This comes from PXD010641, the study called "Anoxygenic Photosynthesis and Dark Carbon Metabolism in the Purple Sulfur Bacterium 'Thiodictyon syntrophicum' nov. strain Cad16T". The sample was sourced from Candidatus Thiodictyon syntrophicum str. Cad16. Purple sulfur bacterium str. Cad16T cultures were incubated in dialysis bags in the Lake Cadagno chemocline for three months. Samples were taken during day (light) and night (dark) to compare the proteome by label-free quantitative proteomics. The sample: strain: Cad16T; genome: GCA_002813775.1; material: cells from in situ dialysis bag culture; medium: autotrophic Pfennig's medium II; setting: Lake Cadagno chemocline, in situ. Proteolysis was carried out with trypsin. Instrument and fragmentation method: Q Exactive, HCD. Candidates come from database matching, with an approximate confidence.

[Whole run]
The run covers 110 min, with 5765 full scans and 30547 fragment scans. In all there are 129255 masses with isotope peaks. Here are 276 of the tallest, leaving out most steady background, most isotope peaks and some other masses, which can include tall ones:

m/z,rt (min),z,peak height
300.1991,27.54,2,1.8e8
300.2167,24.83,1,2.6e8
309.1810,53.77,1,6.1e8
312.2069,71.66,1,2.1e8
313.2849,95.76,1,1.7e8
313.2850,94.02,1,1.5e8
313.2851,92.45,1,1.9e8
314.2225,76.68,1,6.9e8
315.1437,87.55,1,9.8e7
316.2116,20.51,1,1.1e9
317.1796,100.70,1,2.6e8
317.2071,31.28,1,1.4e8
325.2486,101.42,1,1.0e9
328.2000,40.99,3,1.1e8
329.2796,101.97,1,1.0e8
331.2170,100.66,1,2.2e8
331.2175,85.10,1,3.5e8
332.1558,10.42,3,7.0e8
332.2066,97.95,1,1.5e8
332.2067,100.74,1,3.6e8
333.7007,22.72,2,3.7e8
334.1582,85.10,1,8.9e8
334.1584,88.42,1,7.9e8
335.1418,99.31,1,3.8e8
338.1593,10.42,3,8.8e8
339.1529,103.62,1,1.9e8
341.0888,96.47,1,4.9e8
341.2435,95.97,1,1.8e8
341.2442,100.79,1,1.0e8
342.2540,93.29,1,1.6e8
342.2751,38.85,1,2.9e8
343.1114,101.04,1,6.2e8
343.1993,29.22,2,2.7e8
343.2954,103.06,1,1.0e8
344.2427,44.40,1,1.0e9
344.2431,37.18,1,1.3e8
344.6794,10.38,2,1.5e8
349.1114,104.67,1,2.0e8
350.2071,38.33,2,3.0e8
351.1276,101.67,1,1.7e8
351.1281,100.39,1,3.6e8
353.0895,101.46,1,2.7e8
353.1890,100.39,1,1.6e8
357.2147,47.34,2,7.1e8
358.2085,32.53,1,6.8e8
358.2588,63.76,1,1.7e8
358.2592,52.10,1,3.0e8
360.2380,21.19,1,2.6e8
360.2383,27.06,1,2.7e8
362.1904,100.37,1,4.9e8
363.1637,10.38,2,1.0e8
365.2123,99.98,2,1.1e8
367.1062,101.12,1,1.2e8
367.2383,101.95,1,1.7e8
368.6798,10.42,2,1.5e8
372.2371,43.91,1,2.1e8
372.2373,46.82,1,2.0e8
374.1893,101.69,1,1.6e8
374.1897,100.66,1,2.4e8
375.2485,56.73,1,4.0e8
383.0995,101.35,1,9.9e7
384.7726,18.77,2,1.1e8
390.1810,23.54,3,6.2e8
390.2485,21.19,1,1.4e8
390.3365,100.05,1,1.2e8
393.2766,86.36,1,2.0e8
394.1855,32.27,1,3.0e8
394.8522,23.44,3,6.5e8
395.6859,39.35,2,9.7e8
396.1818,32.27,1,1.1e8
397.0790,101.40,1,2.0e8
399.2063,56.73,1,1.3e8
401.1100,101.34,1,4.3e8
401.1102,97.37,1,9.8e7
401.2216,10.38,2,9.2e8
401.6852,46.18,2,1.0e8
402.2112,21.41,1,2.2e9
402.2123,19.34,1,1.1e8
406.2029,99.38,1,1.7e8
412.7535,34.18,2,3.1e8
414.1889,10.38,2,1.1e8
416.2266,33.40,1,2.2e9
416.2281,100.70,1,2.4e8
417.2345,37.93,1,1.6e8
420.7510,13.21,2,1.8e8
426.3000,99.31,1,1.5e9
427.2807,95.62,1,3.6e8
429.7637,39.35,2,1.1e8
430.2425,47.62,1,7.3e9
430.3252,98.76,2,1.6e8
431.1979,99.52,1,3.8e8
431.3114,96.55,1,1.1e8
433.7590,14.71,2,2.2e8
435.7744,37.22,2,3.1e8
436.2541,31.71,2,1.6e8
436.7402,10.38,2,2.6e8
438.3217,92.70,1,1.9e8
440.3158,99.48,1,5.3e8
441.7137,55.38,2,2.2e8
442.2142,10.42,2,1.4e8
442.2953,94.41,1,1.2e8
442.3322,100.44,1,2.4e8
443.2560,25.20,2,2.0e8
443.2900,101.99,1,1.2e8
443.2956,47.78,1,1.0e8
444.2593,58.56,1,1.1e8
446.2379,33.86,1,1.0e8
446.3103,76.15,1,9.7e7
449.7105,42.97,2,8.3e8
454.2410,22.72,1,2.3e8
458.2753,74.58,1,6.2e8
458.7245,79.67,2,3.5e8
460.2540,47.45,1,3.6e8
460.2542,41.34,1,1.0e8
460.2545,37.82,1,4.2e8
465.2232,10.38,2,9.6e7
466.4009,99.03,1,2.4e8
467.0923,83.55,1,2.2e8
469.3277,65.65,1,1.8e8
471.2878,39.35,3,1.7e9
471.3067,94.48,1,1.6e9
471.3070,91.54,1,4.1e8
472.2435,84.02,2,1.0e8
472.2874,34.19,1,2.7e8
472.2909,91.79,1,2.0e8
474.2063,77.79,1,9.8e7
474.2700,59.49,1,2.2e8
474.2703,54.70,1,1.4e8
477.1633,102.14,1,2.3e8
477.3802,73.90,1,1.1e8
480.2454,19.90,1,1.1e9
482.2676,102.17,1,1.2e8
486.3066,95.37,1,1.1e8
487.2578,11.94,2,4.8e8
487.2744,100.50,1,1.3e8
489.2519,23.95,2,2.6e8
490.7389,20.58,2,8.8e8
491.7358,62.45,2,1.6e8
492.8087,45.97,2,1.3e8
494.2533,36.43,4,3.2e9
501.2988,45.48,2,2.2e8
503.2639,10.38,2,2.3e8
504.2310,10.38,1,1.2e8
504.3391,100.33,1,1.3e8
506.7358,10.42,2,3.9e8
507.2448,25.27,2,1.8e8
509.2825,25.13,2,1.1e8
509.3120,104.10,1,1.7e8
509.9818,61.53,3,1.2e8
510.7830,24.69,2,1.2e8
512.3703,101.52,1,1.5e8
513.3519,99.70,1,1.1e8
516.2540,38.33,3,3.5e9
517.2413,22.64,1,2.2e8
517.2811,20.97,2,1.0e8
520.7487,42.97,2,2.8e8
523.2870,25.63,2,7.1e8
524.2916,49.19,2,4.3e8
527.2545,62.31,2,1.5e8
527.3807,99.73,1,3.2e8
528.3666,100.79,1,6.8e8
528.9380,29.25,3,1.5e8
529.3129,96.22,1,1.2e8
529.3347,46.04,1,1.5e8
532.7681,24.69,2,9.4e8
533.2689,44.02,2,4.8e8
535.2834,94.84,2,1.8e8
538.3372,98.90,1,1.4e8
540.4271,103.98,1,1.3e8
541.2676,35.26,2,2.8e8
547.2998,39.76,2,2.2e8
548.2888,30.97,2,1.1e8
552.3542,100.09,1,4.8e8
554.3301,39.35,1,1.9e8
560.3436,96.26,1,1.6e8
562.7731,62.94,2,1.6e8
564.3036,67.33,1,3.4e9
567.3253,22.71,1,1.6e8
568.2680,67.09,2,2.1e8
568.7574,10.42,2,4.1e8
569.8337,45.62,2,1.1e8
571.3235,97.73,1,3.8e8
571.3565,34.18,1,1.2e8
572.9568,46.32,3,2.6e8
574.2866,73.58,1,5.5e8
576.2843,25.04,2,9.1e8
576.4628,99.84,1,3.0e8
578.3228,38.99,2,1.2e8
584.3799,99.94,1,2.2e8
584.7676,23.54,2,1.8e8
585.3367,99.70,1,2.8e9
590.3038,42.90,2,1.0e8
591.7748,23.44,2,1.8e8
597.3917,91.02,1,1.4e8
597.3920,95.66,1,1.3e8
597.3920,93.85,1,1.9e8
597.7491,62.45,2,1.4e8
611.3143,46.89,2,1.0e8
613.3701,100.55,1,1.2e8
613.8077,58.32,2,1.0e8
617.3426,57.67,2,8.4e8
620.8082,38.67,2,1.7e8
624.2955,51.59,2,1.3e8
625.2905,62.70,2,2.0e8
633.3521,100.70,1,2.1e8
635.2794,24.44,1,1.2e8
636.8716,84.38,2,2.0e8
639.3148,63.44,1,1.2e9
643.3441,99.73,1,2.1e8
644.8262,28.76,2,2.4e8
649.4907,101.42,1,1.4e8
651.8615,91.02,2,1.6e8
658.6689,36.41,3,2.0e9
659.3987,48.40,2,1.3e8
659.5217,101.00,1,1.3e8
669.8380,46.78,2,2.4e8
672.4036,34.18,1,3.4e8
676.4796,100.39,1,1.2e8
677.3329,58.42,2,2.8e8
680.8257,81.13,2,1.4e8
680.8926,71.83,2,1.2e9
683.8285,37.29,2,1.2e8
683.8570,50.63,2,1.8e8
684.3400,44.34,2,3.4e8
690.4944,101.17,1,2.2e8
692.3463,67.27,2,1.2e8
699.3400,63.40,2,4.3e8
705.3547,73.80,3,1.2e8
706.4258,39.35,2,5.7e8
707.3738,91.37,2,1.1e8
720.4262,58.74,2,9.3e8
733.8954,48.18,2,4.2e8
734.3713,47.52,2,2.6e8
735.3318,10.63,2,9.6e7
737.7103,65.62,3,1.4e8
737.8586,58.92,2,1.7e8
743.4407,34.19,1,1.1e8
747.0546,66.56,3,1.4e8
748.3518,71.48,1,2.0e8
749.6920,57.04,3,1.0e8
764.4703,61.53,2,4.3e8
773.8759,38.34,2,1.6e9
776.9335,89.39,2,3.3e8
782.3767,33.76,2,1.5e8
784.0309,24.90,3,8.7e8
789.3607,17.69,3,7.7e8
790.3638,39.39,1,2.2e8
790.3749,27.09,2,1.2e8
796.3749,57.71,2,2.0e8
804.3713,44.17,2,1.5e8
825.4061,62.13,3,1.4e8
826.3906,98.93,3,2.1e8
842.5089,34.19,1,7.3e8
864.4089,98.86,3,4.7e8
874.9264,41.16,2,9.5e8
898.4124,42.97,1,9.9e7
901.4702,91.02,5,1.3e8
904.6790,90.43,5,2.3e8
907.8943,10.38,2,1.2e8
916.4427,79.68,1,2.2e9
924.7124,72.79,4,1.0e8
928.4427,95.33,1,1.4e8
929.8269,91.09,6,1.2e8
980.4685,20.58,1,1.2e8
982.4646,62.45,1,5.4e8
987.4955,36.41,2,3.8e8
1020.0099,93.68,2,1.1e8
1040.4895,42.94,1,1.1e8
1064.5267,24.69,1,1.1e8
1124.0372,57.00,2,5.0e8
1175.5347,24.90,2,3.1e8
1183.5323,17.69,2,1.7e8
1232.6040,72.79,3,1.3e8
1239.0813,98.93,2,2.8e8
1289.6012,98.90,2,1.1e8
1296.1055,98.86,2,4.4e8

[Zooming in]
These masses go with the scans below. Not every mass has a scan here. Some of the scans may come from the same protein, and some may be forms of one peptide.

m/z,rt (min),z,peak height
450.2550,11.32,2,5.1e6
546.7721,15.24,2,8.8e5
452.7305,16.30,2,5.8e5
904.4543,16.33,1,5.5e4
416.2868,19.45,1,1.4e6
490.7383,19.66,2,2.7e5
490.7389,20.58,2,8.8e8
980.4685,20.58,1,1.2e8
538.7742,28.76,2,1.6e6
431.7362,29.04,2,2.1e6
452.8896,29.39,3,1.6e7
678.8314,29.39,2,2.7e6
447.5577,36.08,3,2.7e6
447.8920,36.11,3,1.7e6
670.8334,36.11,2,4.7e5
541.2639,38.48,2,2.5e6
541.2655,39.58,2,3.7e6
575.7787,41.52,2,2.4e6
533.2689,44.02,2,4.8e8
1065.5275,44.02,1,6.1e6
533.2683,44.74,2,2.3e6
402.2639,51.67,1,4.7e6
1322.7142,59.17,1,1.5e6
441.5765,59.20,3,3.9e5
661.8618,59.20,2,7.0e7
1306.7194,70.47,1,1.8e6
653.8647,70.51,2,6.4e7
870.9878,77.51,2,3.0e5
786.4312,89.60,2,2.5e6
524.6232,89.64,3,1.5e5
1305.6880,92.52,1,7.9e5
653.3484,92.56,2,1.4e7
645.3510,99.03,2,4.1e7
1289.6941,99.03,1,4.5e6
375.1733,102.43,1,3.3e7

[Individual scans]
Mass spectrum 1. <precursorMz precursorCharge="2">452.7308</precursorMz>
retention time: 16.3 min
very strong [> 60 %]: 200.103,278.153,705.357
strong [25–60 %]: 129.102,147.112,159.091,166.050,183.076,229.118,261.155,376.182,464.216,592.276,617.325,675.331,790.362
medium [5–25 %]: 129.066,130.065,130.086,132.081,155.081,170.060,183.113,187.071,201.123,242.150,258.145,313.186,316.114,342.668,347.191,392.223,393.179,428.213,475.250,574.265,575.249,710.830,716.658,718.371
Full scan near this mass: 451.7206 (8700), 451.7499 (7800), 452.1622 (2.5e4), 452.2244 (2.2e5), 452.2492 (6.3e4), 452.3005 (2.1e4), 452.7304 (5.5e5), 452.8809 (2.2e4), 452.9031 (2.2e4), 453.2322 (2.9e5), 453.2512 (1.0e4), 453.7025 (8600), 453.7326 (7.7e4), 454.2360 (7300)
Candidate peptides:
1. AQIQADMK - 0.99
From: Glutamyl-tRNA amidotransferase (THSYN_20830, A0A2K8UIA4, Candidatus Thiodictyon)
Ions assigned: 129.10: y1-H2O; 130.09: y1-NH3; 147.11: y1; 183.08: b2-NH3; 187.07: internal AD; 200.10: b2; 242.15: internal QI; 278.15: y2; 313.19: b3; 393.18: y3; 428.21: internal IQAD; 464.22: y4; 574.27: y5-H2O; 575.25: y5-NH3; 592.28: y5; 705.36: y6

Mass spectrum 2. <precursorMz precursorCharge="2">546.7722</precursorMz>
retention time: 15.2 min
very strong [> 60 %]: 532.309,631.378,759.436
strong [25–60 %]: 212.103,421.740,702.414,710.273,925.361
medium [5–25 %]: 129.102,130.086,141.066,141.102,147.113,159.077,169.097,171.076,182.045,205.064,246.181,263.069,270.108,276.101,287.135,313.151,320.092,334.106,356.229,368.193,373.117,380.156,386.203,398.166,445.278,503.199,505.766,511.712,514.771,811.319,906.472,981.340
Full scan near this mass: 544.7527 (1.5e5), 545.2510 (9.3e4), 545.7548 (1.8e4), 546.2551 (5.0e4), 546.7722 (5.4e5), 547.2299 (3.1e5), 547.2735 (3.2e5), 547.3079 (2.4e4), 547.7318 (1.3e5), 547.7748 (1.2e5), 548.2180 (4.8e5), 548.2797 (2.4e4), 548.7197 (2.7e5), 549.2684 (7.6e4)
Candidate peptides:
1. ADM(+15.99)GAVSAQVK - 0.99
From: Glutamyl-tRNA amidotransferase (THSYN_20830, A0A2K8UIA4, Candidatus Thiodictyon)
Ions assigned: 129.10: y1-H2O; 130.09: y1-NH3; 147.11: y1; 159.08: a2; 205.06: internal M(+15.99)G; 246.18: y2; 263.07: internal DM(+15.99); 270.11: b3-CH4SO; 276.10: internal M(+15.99)GA; 287.14: internal SAQ; 320.09: internal DM(+15.99)G; 334.11: b3; 356.23: y3-H2O; 373.12: b4-H2O; 386.20: internal VSAQ; 398.17: b5-CH4SO; 445.28: y4; 514.77: prec-CH4SO++; 532.31: y5; 631.38: y6; 702.41: y7; 759.44: y8; 906.47: y9

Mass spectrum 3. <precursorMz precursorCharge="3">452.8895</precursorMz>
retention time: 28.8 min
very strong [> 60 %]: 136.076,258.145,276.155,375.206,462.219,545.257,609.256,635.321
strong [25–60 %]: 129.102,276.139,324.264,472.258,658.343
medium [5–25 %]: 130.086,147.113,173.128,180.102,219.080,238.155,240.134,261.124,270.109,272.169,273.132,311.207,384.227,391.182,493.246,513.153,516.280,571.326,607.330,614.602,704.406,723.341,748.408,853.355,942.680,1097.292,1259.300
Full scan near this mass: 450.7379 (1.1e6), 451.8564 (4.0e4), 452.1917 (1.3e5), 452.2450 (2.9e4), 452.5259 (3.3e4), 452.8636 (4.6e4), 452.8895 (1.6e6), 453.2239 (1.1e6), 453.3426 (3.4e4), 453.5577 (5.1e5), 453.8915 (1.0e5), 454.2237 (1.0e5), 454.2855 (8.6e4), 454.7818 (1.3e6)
Candidate peptides:
1. M(+15.99)KVPYLM(+15.99)ADEK - 0.99
From: Light-harvesting protein (THSYN_31040, A0A2K8UIF9, Candidatus Thiodictyon)
Ions assigned: 129.10: y1-H2O; 130.09: y1-NH3; 136.08: Imm-Y; 147.11: y1; 219.08: internal M(+15.99)A; 258.15: y2-H2O; 261.12: internal PY; 276.14: b2; 276.16: y2; 311.21: b3-CH4SO; 375.21: b3; 391.18: y3; 462.22: y4; 472.26: b4; 545.26: y5-CH4SO; 571.33: b5-CH4SO; 607.33: a5; 609.26: y5; 635.32: b5; 658.34: y6-CH4SO; 748.41: b6

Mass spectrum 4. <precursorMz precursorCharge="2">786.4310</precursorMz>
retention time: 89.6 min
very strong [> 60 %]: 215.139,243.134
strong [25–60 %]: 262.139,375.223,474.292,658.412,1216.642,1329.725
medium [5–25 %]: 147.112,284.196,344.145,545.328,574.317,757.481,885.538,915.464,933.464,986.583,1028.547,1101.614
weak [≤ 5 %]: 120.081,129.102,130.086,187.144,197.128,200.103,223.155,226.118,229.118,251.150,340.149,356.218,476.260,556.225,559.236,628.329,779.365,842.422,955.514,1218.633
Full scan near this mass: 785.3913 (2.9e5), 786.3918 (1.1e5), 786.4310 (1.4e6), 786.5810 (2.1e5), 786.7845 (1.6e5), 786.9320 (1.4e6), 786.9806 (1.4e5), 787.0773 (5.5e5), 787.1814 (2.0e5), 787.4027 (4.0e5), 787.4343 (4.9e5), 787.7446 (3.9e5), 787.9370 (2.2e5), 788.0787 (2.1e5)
Candidate peptides:
1. IELDDTQVLAVLDK - 0.99
From: Glutamyl-tRNA amidotransferase (THSYN_20830, A0A2K8UIA4, Candidatus Thiodictyon)
Ions assigned: 129.10: y1-H2O; 130.09: y1-NH3; 147.11: y1; 215.14: a2; 229.12: internal LD; 243.13: b2; 262.14: y2; 284.20: internal VLA; 344.15: internal LDD; 356.22: b3; 375.22: y3; 474.29: y4; 545.33: y5; 658.41: y6; 757.48: y7; 885.54: y8; 986.58: y9; 1101.61: y10; 1216.64: y11; 1329.73: y12
Likely interfering peptide: HLPQPGDGLLAQAQDLMAAGDLK (3+, m/z 787.07): 251.15: b2; 476.26: b4; 574.32: y6; 915.46: b9; 933.46: y9; 1028.55: b10

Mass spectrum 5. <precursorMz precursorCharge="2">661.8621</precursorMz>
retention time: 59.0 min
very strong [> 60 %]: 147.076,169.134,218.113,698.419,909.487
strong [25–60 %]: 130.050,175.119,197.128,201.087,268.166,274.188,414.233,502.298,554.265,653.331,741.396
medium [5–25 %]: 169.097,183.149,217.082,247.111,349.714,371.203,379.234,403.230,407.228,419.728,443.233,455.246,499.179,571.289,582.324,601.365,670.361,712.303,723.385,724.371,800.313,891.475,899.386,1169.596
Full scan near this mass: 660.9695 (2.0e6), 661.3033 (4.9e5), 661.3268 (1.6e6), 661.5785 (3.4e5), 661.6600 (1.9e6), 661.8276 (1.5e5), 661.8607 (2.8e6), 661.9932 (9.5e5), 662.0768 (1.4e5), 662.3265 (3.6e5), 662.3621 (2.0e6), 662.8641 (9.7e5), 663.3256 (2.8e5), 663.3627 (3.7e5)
Candidate peptides:
1. QPVVM(+15.99)VAPAPVAQ - 0.99
From: Light-harvesting protein (THSYN_31040, A0A2K8UIF9, Candidatus Thiodictyon)
Ions assigned: 130.05: y1-NH3; 147.08: y1; 169.10: internal AP; 169.13: internal PV-CO; 197.13: internal PV; 201.09: y2-NH3; 218.11: y2; 247.11: internal VM(+15.99); 268.17: internal VAP; 407.23: b4-NH3; 414.23: y4; 443.23: internal PVVM(+15.99); 554.27: b5-NH3; 571.29: b5; 582.32: y6; 653.33: b6-NH3; 670.36: b6; 723.39: b7-H2O; 724.37: b7-NH3; 741.40: b7; 891.48: b9-H2O; 909.49: b9

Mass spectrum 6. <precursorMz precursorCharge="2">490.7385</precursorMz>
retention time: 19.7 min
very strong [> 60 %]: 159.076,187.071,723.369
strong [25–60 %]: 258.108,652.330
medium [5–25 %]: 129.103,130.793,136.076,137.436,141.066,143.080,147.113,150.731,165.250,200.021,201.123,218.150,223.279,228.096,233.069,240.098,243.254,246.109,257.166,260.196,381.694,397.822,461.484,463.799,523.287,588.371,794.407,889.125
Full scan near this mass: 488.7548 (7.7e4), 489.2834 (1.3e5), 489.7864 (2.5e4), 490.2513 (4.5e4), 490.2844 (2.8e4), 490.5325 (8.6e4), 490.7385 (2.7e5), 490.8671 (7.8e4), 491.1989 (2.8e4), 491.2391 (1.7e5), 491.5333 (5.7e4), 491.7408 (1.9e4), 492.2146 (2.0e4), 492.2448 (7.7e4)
Candidate peptides:
1. DAAAEAYAAK - 0.99
From: Light-harvesting protein (THSYN_31040, A0A2K8UIF9, Candidatus Thiodictyon)
Ions assigned: 129.10: y1-H2O; 136.08: Imm-Y; 143.08: internal AA; 147.11: y1; 159.08: a2; 187.07: b2; 201.12: y2-NH3; 218.15: y2; 240.10: b3-H2O; 258.11: b3; 523.29: y5; 652.33: y6; 723.37: y7; 794.41: y8

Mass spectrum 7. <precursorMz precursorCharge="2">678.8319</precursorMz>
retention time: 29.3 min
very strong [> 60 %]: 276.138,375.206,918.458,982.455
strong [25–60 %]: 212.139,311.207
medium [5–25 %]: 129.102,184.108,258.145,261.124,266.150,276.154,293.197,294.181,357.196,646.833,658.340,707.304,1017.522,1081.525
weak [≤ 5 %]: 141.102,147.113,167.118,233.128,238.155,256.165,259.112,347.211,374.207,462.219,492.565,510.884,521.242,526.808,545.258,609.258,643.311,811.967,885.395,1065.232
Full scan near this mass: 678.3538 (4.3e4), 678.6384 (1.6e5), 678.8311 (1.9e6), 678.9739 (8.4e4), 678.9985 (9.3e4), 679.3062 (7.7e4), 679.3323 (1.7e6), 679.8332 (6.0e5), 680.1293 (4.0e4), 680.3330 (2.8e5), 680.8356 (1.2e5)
The same neutral mass as scan 3, at another charge. Shared peaks include that scan's b2, b3, y1, y2, y4 and y5.
Candidate peptides:
1. M(+15.99)KVPYLM(+15.99)ADEK - 0.99
From: Light-harvesting protein (THSYN_31040, A0A2K8UIF9, Candidatus Thiodictyon)
Ions assigned: 129.10: y1-H2O; 147.11: y1; 212.14: b2-CH4SO; 233.13: internal PY-CO; 258.15: y2-H2O; 259.11: b2-NH3; 261.12: internal PY; 276.14: b2; 276.15: y2; 311.21: b3-CH4SO; 347.21: a3; 357.20: b3-H2O; 374.21: internal PYL; 375.21: b3; 462.22: y4; 521.24: internal PYLM(+15.99); 545.26: y5-CH4SO; 609.26: y5; 646.83: prec-CH4SO++; 658.34: y6-CH4SO; 707.30: internal PYLM(+15.99)AD; 885.40: y7; 918.46: y8-CH4SO; 982.46: y8; 1017.52: y9-CH4SO

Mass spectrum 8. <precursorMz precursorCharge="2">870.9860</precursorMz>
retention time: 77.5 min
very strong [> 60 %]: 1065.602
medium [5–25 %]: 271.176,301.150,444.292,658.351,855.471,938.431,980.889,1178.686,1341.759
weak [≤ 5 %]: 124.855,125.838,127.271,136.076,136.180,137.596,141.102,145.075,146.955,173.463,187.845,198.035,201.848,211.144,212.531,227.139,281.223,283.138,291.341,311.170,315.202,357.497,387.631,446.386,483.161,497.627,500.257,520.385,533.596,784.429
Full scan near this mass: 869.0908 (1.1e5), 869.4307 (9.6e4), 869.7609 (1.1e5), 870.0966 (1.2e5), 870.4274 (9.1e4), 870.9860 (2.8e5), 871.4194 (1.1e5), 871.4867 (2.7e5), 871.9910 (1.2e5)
Candidate peptides:
1. TAAGVYLPIAPQDGVIR - 0.90
From: Putative restriction endonuclease domain-containing protein (THSYN_07200, A0A2K8U5T3, Candidatus Thiodictyon)
Ions assigned: 136.08: Imm-Y; 211.14: internal LP; 271.18: y2-NH3; 283.14: b4-H2O; 301.15: b4; 444.29: y4; 658.35: b7-H2O; 784.43: y7; 855.47: y8; 1065.60: y10; 1178.69: y11; 1341.76: y12

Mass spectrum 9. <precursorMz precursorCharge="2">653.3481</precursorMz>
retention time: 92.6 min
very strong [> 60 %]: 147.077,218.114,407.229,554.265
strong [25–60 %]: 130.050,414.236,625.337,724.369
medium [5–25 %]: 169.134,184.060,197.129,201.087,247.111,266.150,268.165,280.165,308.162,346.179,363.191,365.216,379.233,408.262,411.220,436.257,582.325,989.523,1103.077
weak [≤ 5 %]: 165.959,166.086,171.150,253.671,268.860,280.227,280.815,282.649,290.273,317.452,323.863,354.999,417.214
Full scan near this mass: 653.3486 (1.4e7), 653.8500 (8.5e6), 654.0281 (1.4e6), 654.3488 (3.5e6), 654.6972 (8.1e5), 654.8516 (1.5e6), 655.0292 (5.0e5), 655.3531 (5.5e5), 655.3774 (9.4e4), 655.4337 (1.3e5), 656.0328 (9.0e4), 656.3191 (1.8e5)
Against scan 5, this peptide measures about 17.03 Da lighter. Recurring here: that scan's y1, y2, y4 and y6. Moved by the same mass: that scan's b5 to 554.27, b7 to 724.37.
Candidate peptides:
1. (-17.03)-QPVVM(+15.99)VAPAPVAQ - 0.99
From: Light-harvesting protein (THSYN_31040, A0A2K8UIF9, Candidatus Thiodictyon)
Ions assigned: 130.05: y1-NH3; 147.08: y1; 169.13: internal PV-CO; 197.13: internal PV; 201.09: y2-NH3; 218.11: y2; 247.11: internal VM(+15.99); 266.15: internal PAP; 268.17: internal VAP; 280.17: a3; 308.16: b3; 346.18: internal VVM(+15.99); 365.22: internal PAPV; 379.23: a4; 407.23: b4; 414.24: y4; 417.21: internal VM(+15.99)VA; 436.26: internal PAPVA; 554.27: b5; 582.33: y6; 724.37: b7

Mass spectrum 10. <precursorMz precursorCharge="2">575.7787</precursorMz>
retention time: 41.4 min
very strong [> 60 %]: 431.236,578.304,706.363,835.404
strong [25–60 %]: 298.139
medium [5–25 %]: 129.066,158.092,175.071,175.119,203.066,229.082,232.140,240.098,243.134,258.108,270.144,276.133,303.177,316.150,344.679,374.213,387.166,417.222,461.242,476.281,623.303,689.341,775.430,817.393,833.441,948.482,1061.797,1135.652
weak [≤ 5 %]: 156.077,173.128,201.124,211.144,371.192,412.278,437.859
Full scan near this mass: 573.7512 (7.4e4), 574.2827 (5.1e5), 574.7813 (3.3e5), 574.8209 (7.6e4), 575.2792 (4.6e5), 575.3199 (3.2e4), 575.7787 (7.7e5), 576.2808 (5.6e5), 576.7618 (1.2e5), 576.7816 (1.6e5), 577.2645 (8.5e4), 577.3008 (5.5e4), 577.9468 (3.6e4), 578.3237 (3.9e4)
Candidate peptides:
1. DSIEQFGAAGR - 0.99
From: Glutamyl-tRNA amidotransferase (THSYN_20830, A0A2K8UIA4, Candidatus Thiodictyon)
Ions assigned: 129.07: internal GA; 158.09: y1-NH3; 173.13: internal SI-CO; 175.07: a2; 175.12: y1; 201.12: internal SI; 203.07: b2; 232.14: y2; 240.10: internal EQ-H2O; 243.13: internal IE; 258.11: internal EQ; 276.13: internal QF; 298.14: b3-H2O; 303.18: y3; 316.15: b3; 371.19: internal IEQ; 374.21: y4; 431.24: y5; 578.30: y6; 689.34: y7-NH3; 706.36: y7; 817.39: y8-H2O; 835.40: y8; 948.48: y9

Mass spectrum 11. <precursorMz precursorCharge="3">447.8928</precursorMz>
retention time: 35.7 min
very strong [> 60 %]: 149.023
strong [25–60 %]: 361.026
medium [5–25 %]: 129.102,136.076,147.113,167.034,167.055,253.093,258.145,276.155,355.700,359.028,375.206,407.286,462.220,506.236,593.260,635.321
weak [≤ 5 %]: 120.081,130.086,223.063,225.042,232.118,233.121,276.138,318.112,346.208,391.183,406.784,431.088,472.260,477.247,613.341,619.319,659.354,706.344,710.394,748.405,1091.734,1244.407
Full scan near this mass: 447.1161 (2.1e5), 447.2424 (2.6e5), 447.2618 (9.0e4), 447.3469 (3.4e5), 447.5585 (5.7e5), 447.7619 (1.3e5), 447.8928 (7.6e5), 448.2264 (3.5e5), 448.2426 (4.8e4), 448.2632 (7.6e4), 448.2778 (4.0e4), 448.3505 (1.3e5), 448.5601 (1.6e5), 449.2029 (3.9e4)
Candidate peptides:
1. M(+15.99)KVPYLMADEK at M+1 - 0.99
From: Light-harvesting protein (THSYN_31040, A0A2K8UIF9, Candidatus Thiodictyon)
Ions assigned: 129.10: y1-H2O; 130.09: y1-NH3; 136.08: Imm-Y; 147.11: y1; 258.15: y2-H2O; 276.14: b2; 276.16: y2; 318.11: internal MAD; 375.21: b3; 391.18: y3; 462.22: y4; 472.26: b4; 593.26: y5; 635.32: b5; 706.34: y6; 748.41: b6

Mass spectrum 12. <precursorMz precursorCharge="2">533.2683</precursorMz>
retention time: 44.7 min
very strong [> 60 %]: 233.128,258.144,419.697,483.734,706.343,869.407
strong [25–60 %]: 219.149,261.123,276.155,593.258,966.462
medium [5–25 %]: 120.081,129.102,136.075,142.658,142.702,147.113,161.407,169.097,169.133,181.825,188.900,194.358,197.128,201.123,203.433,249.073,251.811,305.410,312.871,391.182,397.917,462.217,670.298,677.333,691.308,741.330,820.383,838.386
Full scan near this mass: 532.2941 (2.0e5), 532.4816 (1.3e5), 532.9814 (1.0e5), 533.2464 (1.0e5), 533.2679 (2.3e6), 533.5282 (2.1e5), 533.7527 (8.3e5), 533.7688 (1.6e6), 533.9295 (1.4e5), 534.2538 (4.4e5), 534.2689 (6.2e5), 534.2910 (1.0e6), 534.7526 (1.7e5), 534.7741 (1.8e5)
Relative to scan 3, this peptide measures about 291.12 Da lighter. The peaks in common include scan 3's y1, y2, y3 and y4.
Candidate peptides:
1. VPYLMADEK - 0.99
From: Light-harvesting protein (THSYN_31040, A0A2K8UIF9, Candidatus Thiodictyon)
Ions assigned: 129.10: y1-H2O; 136.08: Imm-Y; 147.11: y1; 169.13: a2; 197.13: b2; 233.13: internal PY-CO; 258.14: y2-H2O; 261.12: internal PY; 276.16: y2; 391.18: y3; 462.22: y4; 483.73: y8++; 593.26: y5; 691.31: internal PYLMAD; 706.34: y6; 869.41: y7; 966.46: y8

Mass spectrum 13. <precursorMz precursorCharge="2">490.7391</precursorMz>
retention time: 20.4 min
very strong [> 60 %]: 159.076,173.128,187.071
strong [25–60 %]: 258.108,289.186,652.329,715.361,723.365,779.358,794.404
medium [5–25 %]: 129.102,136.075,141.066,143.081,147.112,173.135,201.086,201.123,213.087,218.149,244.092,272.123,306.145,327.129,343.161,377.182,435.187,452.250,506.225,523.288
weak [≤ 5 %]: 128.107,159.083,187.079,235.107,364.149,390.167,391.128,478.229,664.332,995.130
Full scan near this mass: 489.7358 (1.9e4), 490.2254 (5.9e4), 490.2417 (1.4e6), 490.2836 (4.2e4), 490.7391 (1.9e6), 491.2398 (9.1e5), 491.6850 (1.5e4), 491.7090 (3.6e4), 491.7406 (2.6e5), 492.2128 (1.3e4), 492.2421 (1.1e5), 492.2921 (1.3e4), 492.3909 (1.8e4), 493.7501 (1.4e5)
Same precursor as scan 6. Shared peaks include that scan's b2, b3, y1, y2, y5, y6, y7 and y8.
Candidate peptides:
1. DAAAEAYAAK - 0.99
From: Light-harvesting protein (THSYN_31040, A0A2K8UIF9, Candidatus Thiodictyon)
Ions assigned: 129.10: y1-H2O; 136.08: Imm-Y; 143.08: internal AA; 147.11: y1; 159.08: a2; 187.07: b2; 201.09: internal AE; 201.12: y2-NH3; 218.15: y2; 235.11: internal AY; 258.11: b3; 272.12: internal AAE; 289.19: y3; 306.15: internal AYA; 343.16: internal AAAE; 364.15: internal EAY; 377.18: internal AYAA; 435.19: internal AEAY; 452.25: y4; 523.29: y5; 652.33: y6; 723.37: y7; 794.40: y8

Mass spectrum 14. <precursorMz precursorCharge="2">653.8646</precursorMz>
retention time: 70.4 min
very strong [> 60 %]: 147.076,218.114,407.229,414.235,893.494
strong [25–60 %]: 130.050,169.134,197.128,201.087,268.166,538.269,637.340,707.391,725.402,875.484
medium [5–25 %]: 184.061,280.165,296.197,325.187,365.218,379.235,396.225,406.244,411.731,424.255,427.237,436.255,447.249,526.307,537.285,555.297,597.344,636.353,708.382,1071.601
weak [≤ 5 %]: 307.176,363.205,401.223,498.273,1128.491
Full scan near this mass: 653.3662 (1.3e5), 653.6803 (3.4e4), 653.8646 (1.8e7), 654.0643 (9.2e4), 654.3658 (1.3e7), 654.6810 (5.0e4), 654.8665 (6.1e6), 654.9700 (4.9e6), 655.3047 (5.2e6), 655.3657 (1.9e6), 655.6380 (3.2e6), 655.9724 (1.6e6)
Against scan 5, the neutral mass is about 16.00 Da lighter. Shared peaks include scan 5's y1, y2 and y4. Moved by the same mass: that scan's b5 to 555.30, b7 to 725.40, b9 to 893.49.
Candidate peptides:
1. QPVVMVAPAPVAQ - 0.99
From: Light-harvesting protein (THSYN_31040, A0A2K8UIF9, Candidatus Thiodictyon)
Ions assigned: 130.05: y1-NH3; 147.08: y1; 169.13: internal PV-CO; 197.13: internal PV; 201.09: y2-NH3; 218.11: y2; 268.17: internal VAP; 296.20: internal PVV; 307.18: b3-H2O; 325.19: b3; 365.22: internal PAPV; 396.23: y4-H2O; 401.22: internal VMVA; 406.24: b4-H2O; 407.23: b4-NH3; 414.24: y4; 424.26: b4; 427.24: internal PVVM; 436.26: internal PAPVA; 526.31: internal PVVMV; 537.29: b5-H2O; 538.27: b5-NH3; 555.30: b5; 597.34: internal PVVMVA; 636.35: b6-H2O; 637.34: b6-NH3; 707.39: b7-H2O; 708.38: b7-NH3; 725.40: b7; 875.48: b9-H2O; 893.49: b9; 1071.60: b11-H2O

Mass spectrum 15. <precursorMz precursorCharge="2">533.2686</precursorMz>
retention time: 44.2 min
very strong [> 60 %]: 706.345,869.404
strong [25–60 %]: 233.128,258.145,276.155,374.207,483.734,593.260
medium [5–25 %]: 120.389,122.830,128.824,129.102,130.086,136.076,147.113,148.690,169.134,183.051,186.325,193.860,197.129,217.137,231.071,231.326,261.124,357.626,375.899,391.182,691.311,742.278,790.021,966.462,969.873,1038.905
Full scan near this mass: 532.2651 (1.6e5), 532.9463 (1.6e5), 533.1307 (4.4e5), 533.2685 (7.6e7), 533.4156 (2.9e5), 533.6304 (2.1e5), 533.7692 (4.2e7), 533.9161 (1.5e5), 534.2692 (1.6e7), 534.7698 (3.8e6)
The same precursor as scan 12. Shared peaks include that scan's y1, y2, y3, y5, y6, y7, y8 and y8++.
Candidate peptides:
1. VPYLMADEK - 0.99
From: Light-harvesting protein (THSYN_31040, A0A2K8UIF9, Candidatus Thiodictyon)
Ions assigned: 129.10: y1-H2O; 130.09: y1-NH3; 136.08: Imm-Y; 147.11: y1; 169.13: a2; 197.13: b2; 233.13: internal PY-CO; 258.15: y2-H2O; 261.12: internal PY; 276.16: y2; 374.21: internal PYL; 391.18: y3; 483.73: y8++; 593.26: y5; 691.31: internal PYLMAD; 706.35: y6; 869.40: y7; 966.46: y8

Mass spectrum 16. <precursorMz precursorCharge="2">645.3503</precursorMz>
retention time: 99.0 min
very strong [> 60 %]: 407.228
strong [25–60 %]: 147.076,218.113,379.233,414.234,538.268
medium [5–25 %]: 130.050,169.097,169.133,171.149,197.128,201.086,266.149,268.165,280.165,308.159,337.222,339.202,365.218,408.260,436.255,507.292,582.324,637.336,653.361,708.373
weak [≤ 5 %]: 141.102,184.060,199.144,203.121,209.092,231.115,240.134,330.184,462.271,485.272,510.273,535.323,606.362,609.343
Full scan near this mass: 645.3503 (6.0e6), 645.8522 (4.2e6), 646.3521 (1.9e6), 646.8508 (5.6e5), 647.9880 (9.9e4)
Against scan 9, the neutral mass is about 16.00 Da lighter. The peaks in common include scan 9's b3, b4, y1, y2, y4 and y6. Shifted by that mass: that scan's b5 to 538.27, b7 to 708.37.
Candidate peptides:
1. (-17.03)-QPVVMVAPAPVAQ - 0.99
From: Light-harvesting protein (THSYN_31040, A0A2K8UIF9, Candidatus Thiodictyon)
Ions assigned: 130.05: y1-NH3; 141.10: internal AP-CO; 147.08: y1; 169.10: internal AP; 169.13: internal PV-CO; 171.15: internal VV-CO; 197.13: internal PV; 199.14: internal VV; 201.09: y2-NH3; 203.12: internal VM-CO; 209.09: b2; 218.11: y2; 231.12: internal VM; 240.13: internal APA; 266.15: internal PAP; 268.17: internal VAP; 280.17: a3; 308.16: b3; 330.18: internal VVM; 339.20: internal VAPA; 365.22: internal PAPV; 379.23: a4; 407.23: b4; 414.23: y4; 436.26: internal PAPVA; 485.27: y5; 510.27: a5; 538.27: b5; 582.32: y6; 609.34: a6; 637.34: b6; 653.36: y7; 708.37: b7

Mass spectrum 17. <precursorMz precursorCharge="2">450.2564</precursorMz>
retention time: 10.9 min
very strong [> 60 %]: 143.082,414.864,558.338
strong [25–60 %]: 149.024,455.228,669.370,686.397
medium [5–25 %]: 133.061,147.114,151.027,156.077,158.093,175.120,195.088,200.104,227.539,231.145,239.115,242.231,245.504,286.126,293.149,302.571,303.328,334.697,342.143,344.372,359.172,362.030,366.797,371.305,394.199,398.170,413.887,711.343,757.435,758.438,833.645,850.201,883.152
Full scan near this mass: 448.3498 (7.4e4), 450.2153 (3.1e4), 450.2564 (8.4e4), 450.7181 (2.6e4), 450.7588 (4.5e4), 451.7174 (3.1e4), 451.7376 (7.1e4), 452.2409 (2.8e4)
Candidate peptides:
1. AAAQAQALR - 0.85
From: Putative restriction endonuclease domain-containing protein (THSYN_07200, A0A2K8U5T3, Candidatus Thiodictyon)
Ions assigned: 143.08: b2; 158.09: y1-NH3; 175.12: y1; 558.34: y5; 669.37: y6-NH3; 686.40: y6; 757.44: y7

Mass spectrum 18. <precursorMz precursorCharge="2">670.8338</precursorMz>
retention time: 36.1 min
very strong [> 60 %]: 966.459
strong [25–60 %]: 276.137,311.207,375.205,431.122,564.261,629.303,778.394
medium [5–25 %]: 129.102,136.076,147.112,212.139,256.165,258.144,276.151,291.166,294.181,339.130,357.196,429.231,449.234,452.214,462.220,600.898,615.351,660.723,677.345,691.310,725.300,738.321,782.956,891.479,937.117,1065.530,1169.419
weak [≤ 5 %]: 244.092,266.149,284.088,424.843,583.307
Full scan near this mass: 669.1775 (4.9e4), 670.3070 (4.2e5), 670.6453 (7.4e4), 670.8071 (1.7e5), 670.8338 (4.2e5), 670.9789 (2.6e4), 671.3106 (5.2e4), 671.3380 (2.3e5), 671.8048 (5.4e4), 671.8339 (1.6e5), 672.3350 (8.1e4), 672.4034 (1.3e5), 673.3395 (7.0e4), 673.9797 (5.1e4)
Relative to scan 3, the neutral mass is about 15.99 Da lighter. The peaks in common include that scan's b2, b3, y1, y2 and y4.
Candidate peptides:
1. M(+15.99)KVPYLMADEK - 0.99
From: Light-harvesting protein (THSYN_31040, A0A2K8UIF9, Candidatus Thiodictyon)
Ions assigned: 129.10: y1-H2O; 136.08: Imm-Y; 147.11: y1; 212.14: b2-CH4SO; 258.14: y2-H2O; 276.14: b2; 276.15: y2; 311.21: b3-CH4SO; 357.20: b3-H2O; 375.21: b3; 462.22: y4; 691.31: internal PYLMAD; 966.46: y8
Likely interfering peptide: EGDM(+15.99)ITLDGTSGK (2+, m/z 670.30): 291.17: y3; 449.23: y5; 564.26: y6; 677.35: y7; 778.39: y8; 891.48: y9

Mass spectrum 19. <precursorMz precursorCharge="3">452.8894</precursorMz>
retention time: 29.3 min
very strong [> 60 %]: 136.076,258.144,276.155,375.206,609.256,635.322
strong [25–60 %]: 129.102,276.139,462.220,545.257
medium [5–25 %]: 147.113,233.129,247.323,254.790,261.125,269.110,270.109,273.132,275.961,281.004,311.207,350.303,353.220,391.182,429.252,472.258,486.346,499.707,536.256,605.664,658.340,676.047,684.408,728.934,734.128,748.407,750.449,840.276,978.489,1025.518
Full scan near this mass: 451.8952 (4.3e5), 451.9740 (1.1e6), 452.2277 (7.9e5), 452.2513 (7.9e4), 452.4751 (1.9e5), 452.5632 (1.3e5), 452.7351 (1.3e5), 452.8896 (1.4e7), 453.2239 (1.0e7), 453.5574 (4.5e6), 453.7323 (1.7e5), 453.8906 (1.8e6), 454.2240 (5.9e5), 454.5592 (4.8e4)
Same precursor as scan 3. Shared peaks include that scan's b4, b5, b6, y1, y2, y3, y4 and y5.
Candidate peptides:
1. M(+15.99)KVPYLM(+15.99)ADEK - 0.99
From: Light-harvesting protein (THSYN_31040, A0A2K8UIF9, Candidatus Thiodictyon)
Ions assigned: 129.10: y1-H2O; 136.08: Imm-Y; 147.11: y1; 233.13: internal PY-CO; 258.14: y2-H2O; 261.13: internal PY; 276.14: b2; 276.16: y2; 311.21: b3-CH4SO; 375.21: b3; 391.18: y3; 462.22: y4; 472.26: b4; 545.26: y5-CH4SO; 609.26: y5; 635.32: b5; 658.34: y6-CH4SO; 684.41: b6-CH4SO; 748.41: b6

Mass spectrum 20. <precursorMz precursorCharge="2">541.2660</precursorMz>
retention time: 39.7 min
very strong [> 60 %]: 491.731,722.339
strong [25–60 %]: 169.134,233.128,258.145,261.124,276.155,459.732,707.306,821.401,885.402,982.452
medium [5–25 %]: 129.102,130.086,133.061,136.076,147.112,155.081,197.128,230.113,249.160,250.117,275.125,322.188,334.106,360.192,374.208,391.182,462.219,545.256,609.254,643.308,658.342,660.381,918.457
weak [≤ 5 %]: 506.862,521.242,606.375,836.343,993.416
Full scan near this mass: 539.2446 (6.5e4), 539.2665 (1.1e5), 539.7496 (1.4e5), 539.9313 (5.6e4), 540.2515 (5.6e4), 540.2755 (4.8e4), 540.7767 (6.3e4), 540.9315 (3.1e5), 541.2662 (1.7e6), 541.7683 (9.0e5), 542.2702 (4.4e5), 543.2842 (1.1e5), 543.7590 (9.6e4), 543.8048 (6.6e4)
Compared with scan 15, the neutral mass is about 15.99 Da heavier. Recurring here: that scan's b2, y1, y2 and y3. Shifted by that mass, divided by the ion's charge: scan 15's y5 to 609.25, y6 to 722.34, y7 to 885.40, y8 to 982.45, y8++ to 491.73.
Candidate peptides:
1. VPYLM(+15.99)ADEK - 0.99
From: Light-harvesting protein (THSYN_31040, A0A2K8UIF9, Candidatus Thiodictyon)
Ions assigned: 129.10: y1-H2O; 130.09: y1-NH3; 136.08: Imm-Y; 147.11: y1; 169.13: a2; 197.13: b2; 233.13: internal PY-CO; 258.15: y2-H2O; 261.12: internal PY; 276.16: y2; 334.11: internal M(+15.99)AD; 360.19: b3; 374.21: internal PYL; 391.18: y3; 459.73: y8-CH4SO++; 462.22: y4; 491.73: y8++; 521.24: internal PYLM(+15.99); 545.26: y5-CH4SO; 609.25: y5; 658.34: y6-CH4SO; 707.31: internal PYLM(+15.99)AD; 722.34: y6; 821.40: y7-CH4SO; 885.40: y7; 918.46: y8-CH4SO; 982.45: y8

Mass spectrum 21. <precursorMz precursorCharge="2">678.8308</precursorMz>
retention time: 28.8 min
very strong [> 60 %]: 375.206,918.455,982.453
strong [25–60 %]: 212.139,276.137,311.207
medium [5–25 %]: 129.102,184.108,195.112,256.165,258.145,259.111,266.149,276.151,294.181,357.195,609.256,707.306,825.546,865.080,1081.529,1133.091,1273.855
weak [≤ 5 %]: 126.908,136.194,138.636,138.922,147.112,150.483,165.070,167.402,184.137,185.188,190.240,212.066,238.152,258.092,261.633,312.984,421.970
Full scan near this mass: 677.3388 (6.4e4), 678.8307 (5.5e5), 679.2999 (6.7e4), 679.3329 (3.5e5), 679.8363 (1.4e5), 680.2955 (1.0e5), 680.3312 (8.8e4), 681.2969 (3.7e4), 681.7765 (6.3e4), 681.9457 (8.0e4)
Same neutral mass as scan 3, at another charge and at about the same time. Recurring here: that scan's b2, b3, y1, y2 and y5.
Candidate peptides:
1. M(+15.99)KVPYLM(+15.99)ADEK - 0.99
From: Light-harvesting protein (THSYN_31040, A0A2K8UIF9, Candidatus Thiodictyon)
Ions assigned: 129.10: y1-H2O; 147.11: y1; 212.14: b2-CH4SO; 258.15: y2-H2O; 259.11: b2-NH3; 276.14: b2; 276.15: y2; 311.21: b3-CH4SO; 357.20: b3-H2O; 375.21: b3; 609.26: y5; 707.31: internal PYLM(+15.99)AD; 918.46: y8-CH4SO; 982.45: y8; 1081.53: y9

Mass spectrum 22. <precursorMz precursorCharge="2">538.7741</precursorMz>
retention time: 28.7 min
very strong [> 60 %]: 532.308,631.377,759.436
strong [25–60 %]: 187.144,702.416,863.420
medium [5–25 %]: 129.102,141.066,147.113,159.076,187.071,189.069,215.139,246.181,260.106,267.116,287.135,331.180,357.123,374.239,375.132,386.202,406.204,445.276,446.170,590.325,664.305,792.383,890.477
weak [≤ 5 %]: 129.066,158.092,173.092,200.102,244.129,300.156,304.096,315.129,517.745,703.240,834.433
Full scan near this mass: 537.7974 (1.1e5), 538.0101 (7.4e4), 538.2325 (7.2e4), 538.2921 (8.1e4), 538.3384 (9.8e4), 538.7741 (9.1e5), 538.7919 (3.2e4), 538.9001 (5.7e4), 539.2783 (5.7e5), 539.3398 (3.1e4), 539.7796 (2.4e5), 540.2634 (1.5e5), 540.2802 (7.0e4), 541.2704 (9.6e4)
Against scan 2, this peptide measures about 16.00 Da lighter. Recurring here: that scan's y1, y2, y4, y5, y6, y7 and y8. Shifted by that mass: that scan's y9 to 890.48.
Candidate peptides:
1. ADMGAVSAQVK - 0.99
From: Glutamyl-tRNA amidotransferase (THSYN_20830, A0A2K8UIA4, Candidatus Thiodictyon)
Ions assigned: 129.07: internal GA; 129.10: y1-H2O; 147.11: y1; 159.08: a2; 187.07: b2; 189.07: internal MG; 200.10: internal AQ; 246.18: y2; 260.11: internal MGA; 287.14: internal SAQ; 304.10: internal DMG; 357.12: b4-H2O; 374.24: y3; 375.13: b4; 386.20: internal VSAQ; 445.28: y4; 446.17: b5; 532.31: y5; 631.38: y6; 702.42: y7; 759.44: y8; 890.48: y9

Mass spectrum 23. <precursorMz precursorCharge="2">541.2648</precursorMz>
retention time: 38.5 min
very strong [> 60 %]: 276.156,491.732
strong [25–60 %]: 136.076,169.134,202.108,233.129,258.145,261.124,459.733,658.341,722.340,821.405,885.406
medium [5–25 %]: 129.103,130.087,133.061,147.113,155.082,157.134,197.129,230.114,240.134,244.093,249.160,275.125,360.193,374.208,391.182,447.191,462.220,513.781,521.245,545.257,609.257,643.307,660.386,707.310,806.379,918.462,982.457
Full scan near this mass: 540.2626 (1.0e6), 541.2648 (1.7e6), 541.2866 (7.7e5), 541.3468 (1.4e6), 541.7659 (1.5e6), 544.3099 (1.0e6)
The same precursor as scan 20. The peaks in common include that scan's y2, y3, y4, y5, y6, y7, y8 and y8++.
Candidate peptides:
1. VPYLM(+15.99)ADEK - 0.99
From: Light-harvesting protein (THSYN_31040, A0A2K8UIF9, Candidatus Thiodictyon)
Ions assigned: 129.10: y1-H2O; 130.09: y1-NH3; 136.08: Imm-Y; 147.11: y1; 169.13: a2; 197.13: b2; 233.13: internal PY-CO; 258.15: y2-H2O; 261.12: internal PY; 276.16: y2; 360.19: b3; 374.21: internal PYL; 391.18: y3; 447.19: internal LM(+15.99)AD; 459.73: y8-CH4SO++; 462.22: y4; 491.73: y8++; 521.25: internal PYLM(+15.99); 545.26: y5-CH4SO; 609.26: y5; 658.34: y6-CH4SO; 707.31: internal PYLM(+15.99)AD; 722.34: y6; 806.38: b7; 821.41: y7-CH4SO; 885.41: y7; 918.46: y8-CH4SO; 982.46: y8

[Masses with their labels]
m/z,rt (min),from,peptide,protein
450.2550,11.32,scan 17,AAAQAQALR,Putative restriction endonuclease domain-containing protein (A0A2K8U5T3)
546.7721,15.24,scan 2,ADM(+15.99)GAVSAQVK,Glutamyl-tRNA amidotransferase (A0A2K8UIA4)
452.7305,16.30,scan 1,AQIQADMK,Glutamyl-tRNA amidotransferase (A0A2K8UIA4)
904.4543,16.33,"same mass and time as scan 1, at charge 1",AQIQADMK,Glutamyl-tRNA amidotransferase (A0A2K8UIA4)
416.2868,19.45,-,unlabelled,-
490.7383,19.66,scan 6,DAAAEAYAAK,Light-harvesting protein (A0A2K8UIF9)
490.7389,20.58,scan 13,DAAAEAYAAK,Light-harvesting protein (A0A2K8UIF9)
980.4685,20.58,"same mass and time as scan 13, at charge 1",DAAAEAYAAK,Light-harvesting protein (A0A2K8UIF9)
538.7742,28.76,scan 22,ADMGAVSAQVK,Glutamyl-tRNA amidotransferase (A0A2K8UIA4)
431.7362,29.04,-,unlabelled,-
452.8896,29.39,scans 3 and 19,M(+15.99)KVPYLM(+15.99)ADEK,Light-harvesting protein (A0A2K8UIF9)
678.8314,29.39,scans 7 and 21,M(+15.99)KVPYLM(+15.99)ADEK,Light-harvesting protein (A0A2K8UIF9)
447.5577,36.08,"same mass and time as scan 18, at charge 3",M(+15.99)KVPYLMADEK,Light-harvesting protein (A0A2K8UIF9)
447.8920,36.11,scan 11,M(+15.99)KVPYLMADEK at M+1,Light-harvesting protein (A0A2K8UIF9)
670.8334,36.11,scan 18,M(+15.99)KVPYLMADEK,Light-harvesting protein (A0A2K8UIF9)
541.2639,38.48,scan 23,VPYLM(+15.99)ADEK,Light-harvesting protein (A0A2K8UIF9)
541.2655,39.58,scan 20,VPYLM(+15.99)ADEK,Light-harvesting protein (A0A2K8UIF9)
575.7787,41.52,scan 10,DSIEQFGAAGR,Glutamyl-tRNA amidotransferase (A0A2K8UIA4)
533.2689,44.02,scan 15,VPYLMADEK,Light-harvesting protein (A0A2K8UIF9)
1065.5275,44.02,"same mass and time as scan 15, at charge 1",VPYLMADEK,Light-harvesting protein (A0A2K8UIF9)
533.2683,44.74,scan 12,VPYLMADEK,Light-harvesting protein (A0A2K8UIF9)
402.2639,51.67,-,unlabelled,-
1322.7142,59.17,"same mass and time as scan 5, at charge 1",QPVVM(+15.99)VAPAPVAQ,Light-harvesting protein (A0A2K8UIF9)
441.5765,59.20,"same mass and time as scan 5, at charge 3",QPVVM(+15.99)VAPAPVAQ,Light-harvesting protein (A0A2K8UIF9)
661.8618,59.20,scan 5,QPVVM(+15.99)VAPAPVAQ,Light-harvesting protein (A0A2K8UIF9)
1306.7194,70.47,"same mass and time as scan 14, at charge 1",QPVVMVAPAPVAQ,Light-harvesting protein (A0A2K8UIF9)
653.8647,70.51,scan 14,QPVVMVAPAPVAQ,Light-harvesting protein (A0A2K8UIF9)
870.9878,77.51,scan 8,TAAGVYLPIAPQDGVIR,Putative restriction endonuclease domain-containing protein (A0A2K8U5T3)
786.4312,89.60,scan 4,IELDDTQVLAVLDK,Glutamyl-tRNA amidotransferase (A0A2K8UIA4)
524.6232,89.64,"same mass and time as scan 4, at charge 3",IELDDTQVLAVLDK,Glutamyl-tRNA amidotransferase (A0A2K8UIA4)
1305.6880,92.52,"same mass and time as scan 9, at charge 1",(-17.03)-QPVVM(+15.99)VAPAPVAQ,Light-harvesting protein (A0A2K8UIF9)
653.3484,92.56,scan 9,(-17.03)-QPVVM(+15.99)VAPAPVAQ,Light-harvesting protein (A0A2K8UIF9)
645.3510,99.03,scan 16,(-17.03)-QPVVMVAPAPVAQ,Light-harvesting protein (A0A2K8UIF9)
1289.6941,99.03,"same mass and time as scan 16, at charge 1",(-17.03)-QPVVMVAPAPVAQ,Light-harvesting protein (A0A2K8UIF9)
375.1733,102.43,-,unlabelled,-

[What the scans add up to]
- Scans 1, 2, 4, 10 and 22: 4 peptides of Glutamyl-tRNA amidotransferase (THSYN_20830, A0A2K8UIA4, Candidatus Thiodictyon). These scans cover residues 4-11, 41-54, 61-71 and 132-142 of its 147 residues.
- Scans 3, 5, 6, 7, 9, 11, 12, 13, 14, 15, 16, 18, 19, 20, 21 and 23: 4 peptides of Light-harvesting protein (THSYN_31040, A0A2K8UIF9, Candidatus Thiodictyon). These scans cover residues 1-11 and 62-84 of its 84 residues.
- Scans 8 and 17: 2 peptides of Putative restriction endonuclease domain-containing protein (THSYN_07200, A0A2K8U5T3, Candidatus Thiodictyon). These scans cover residues 180-196 and 240-248 of its 281 residues.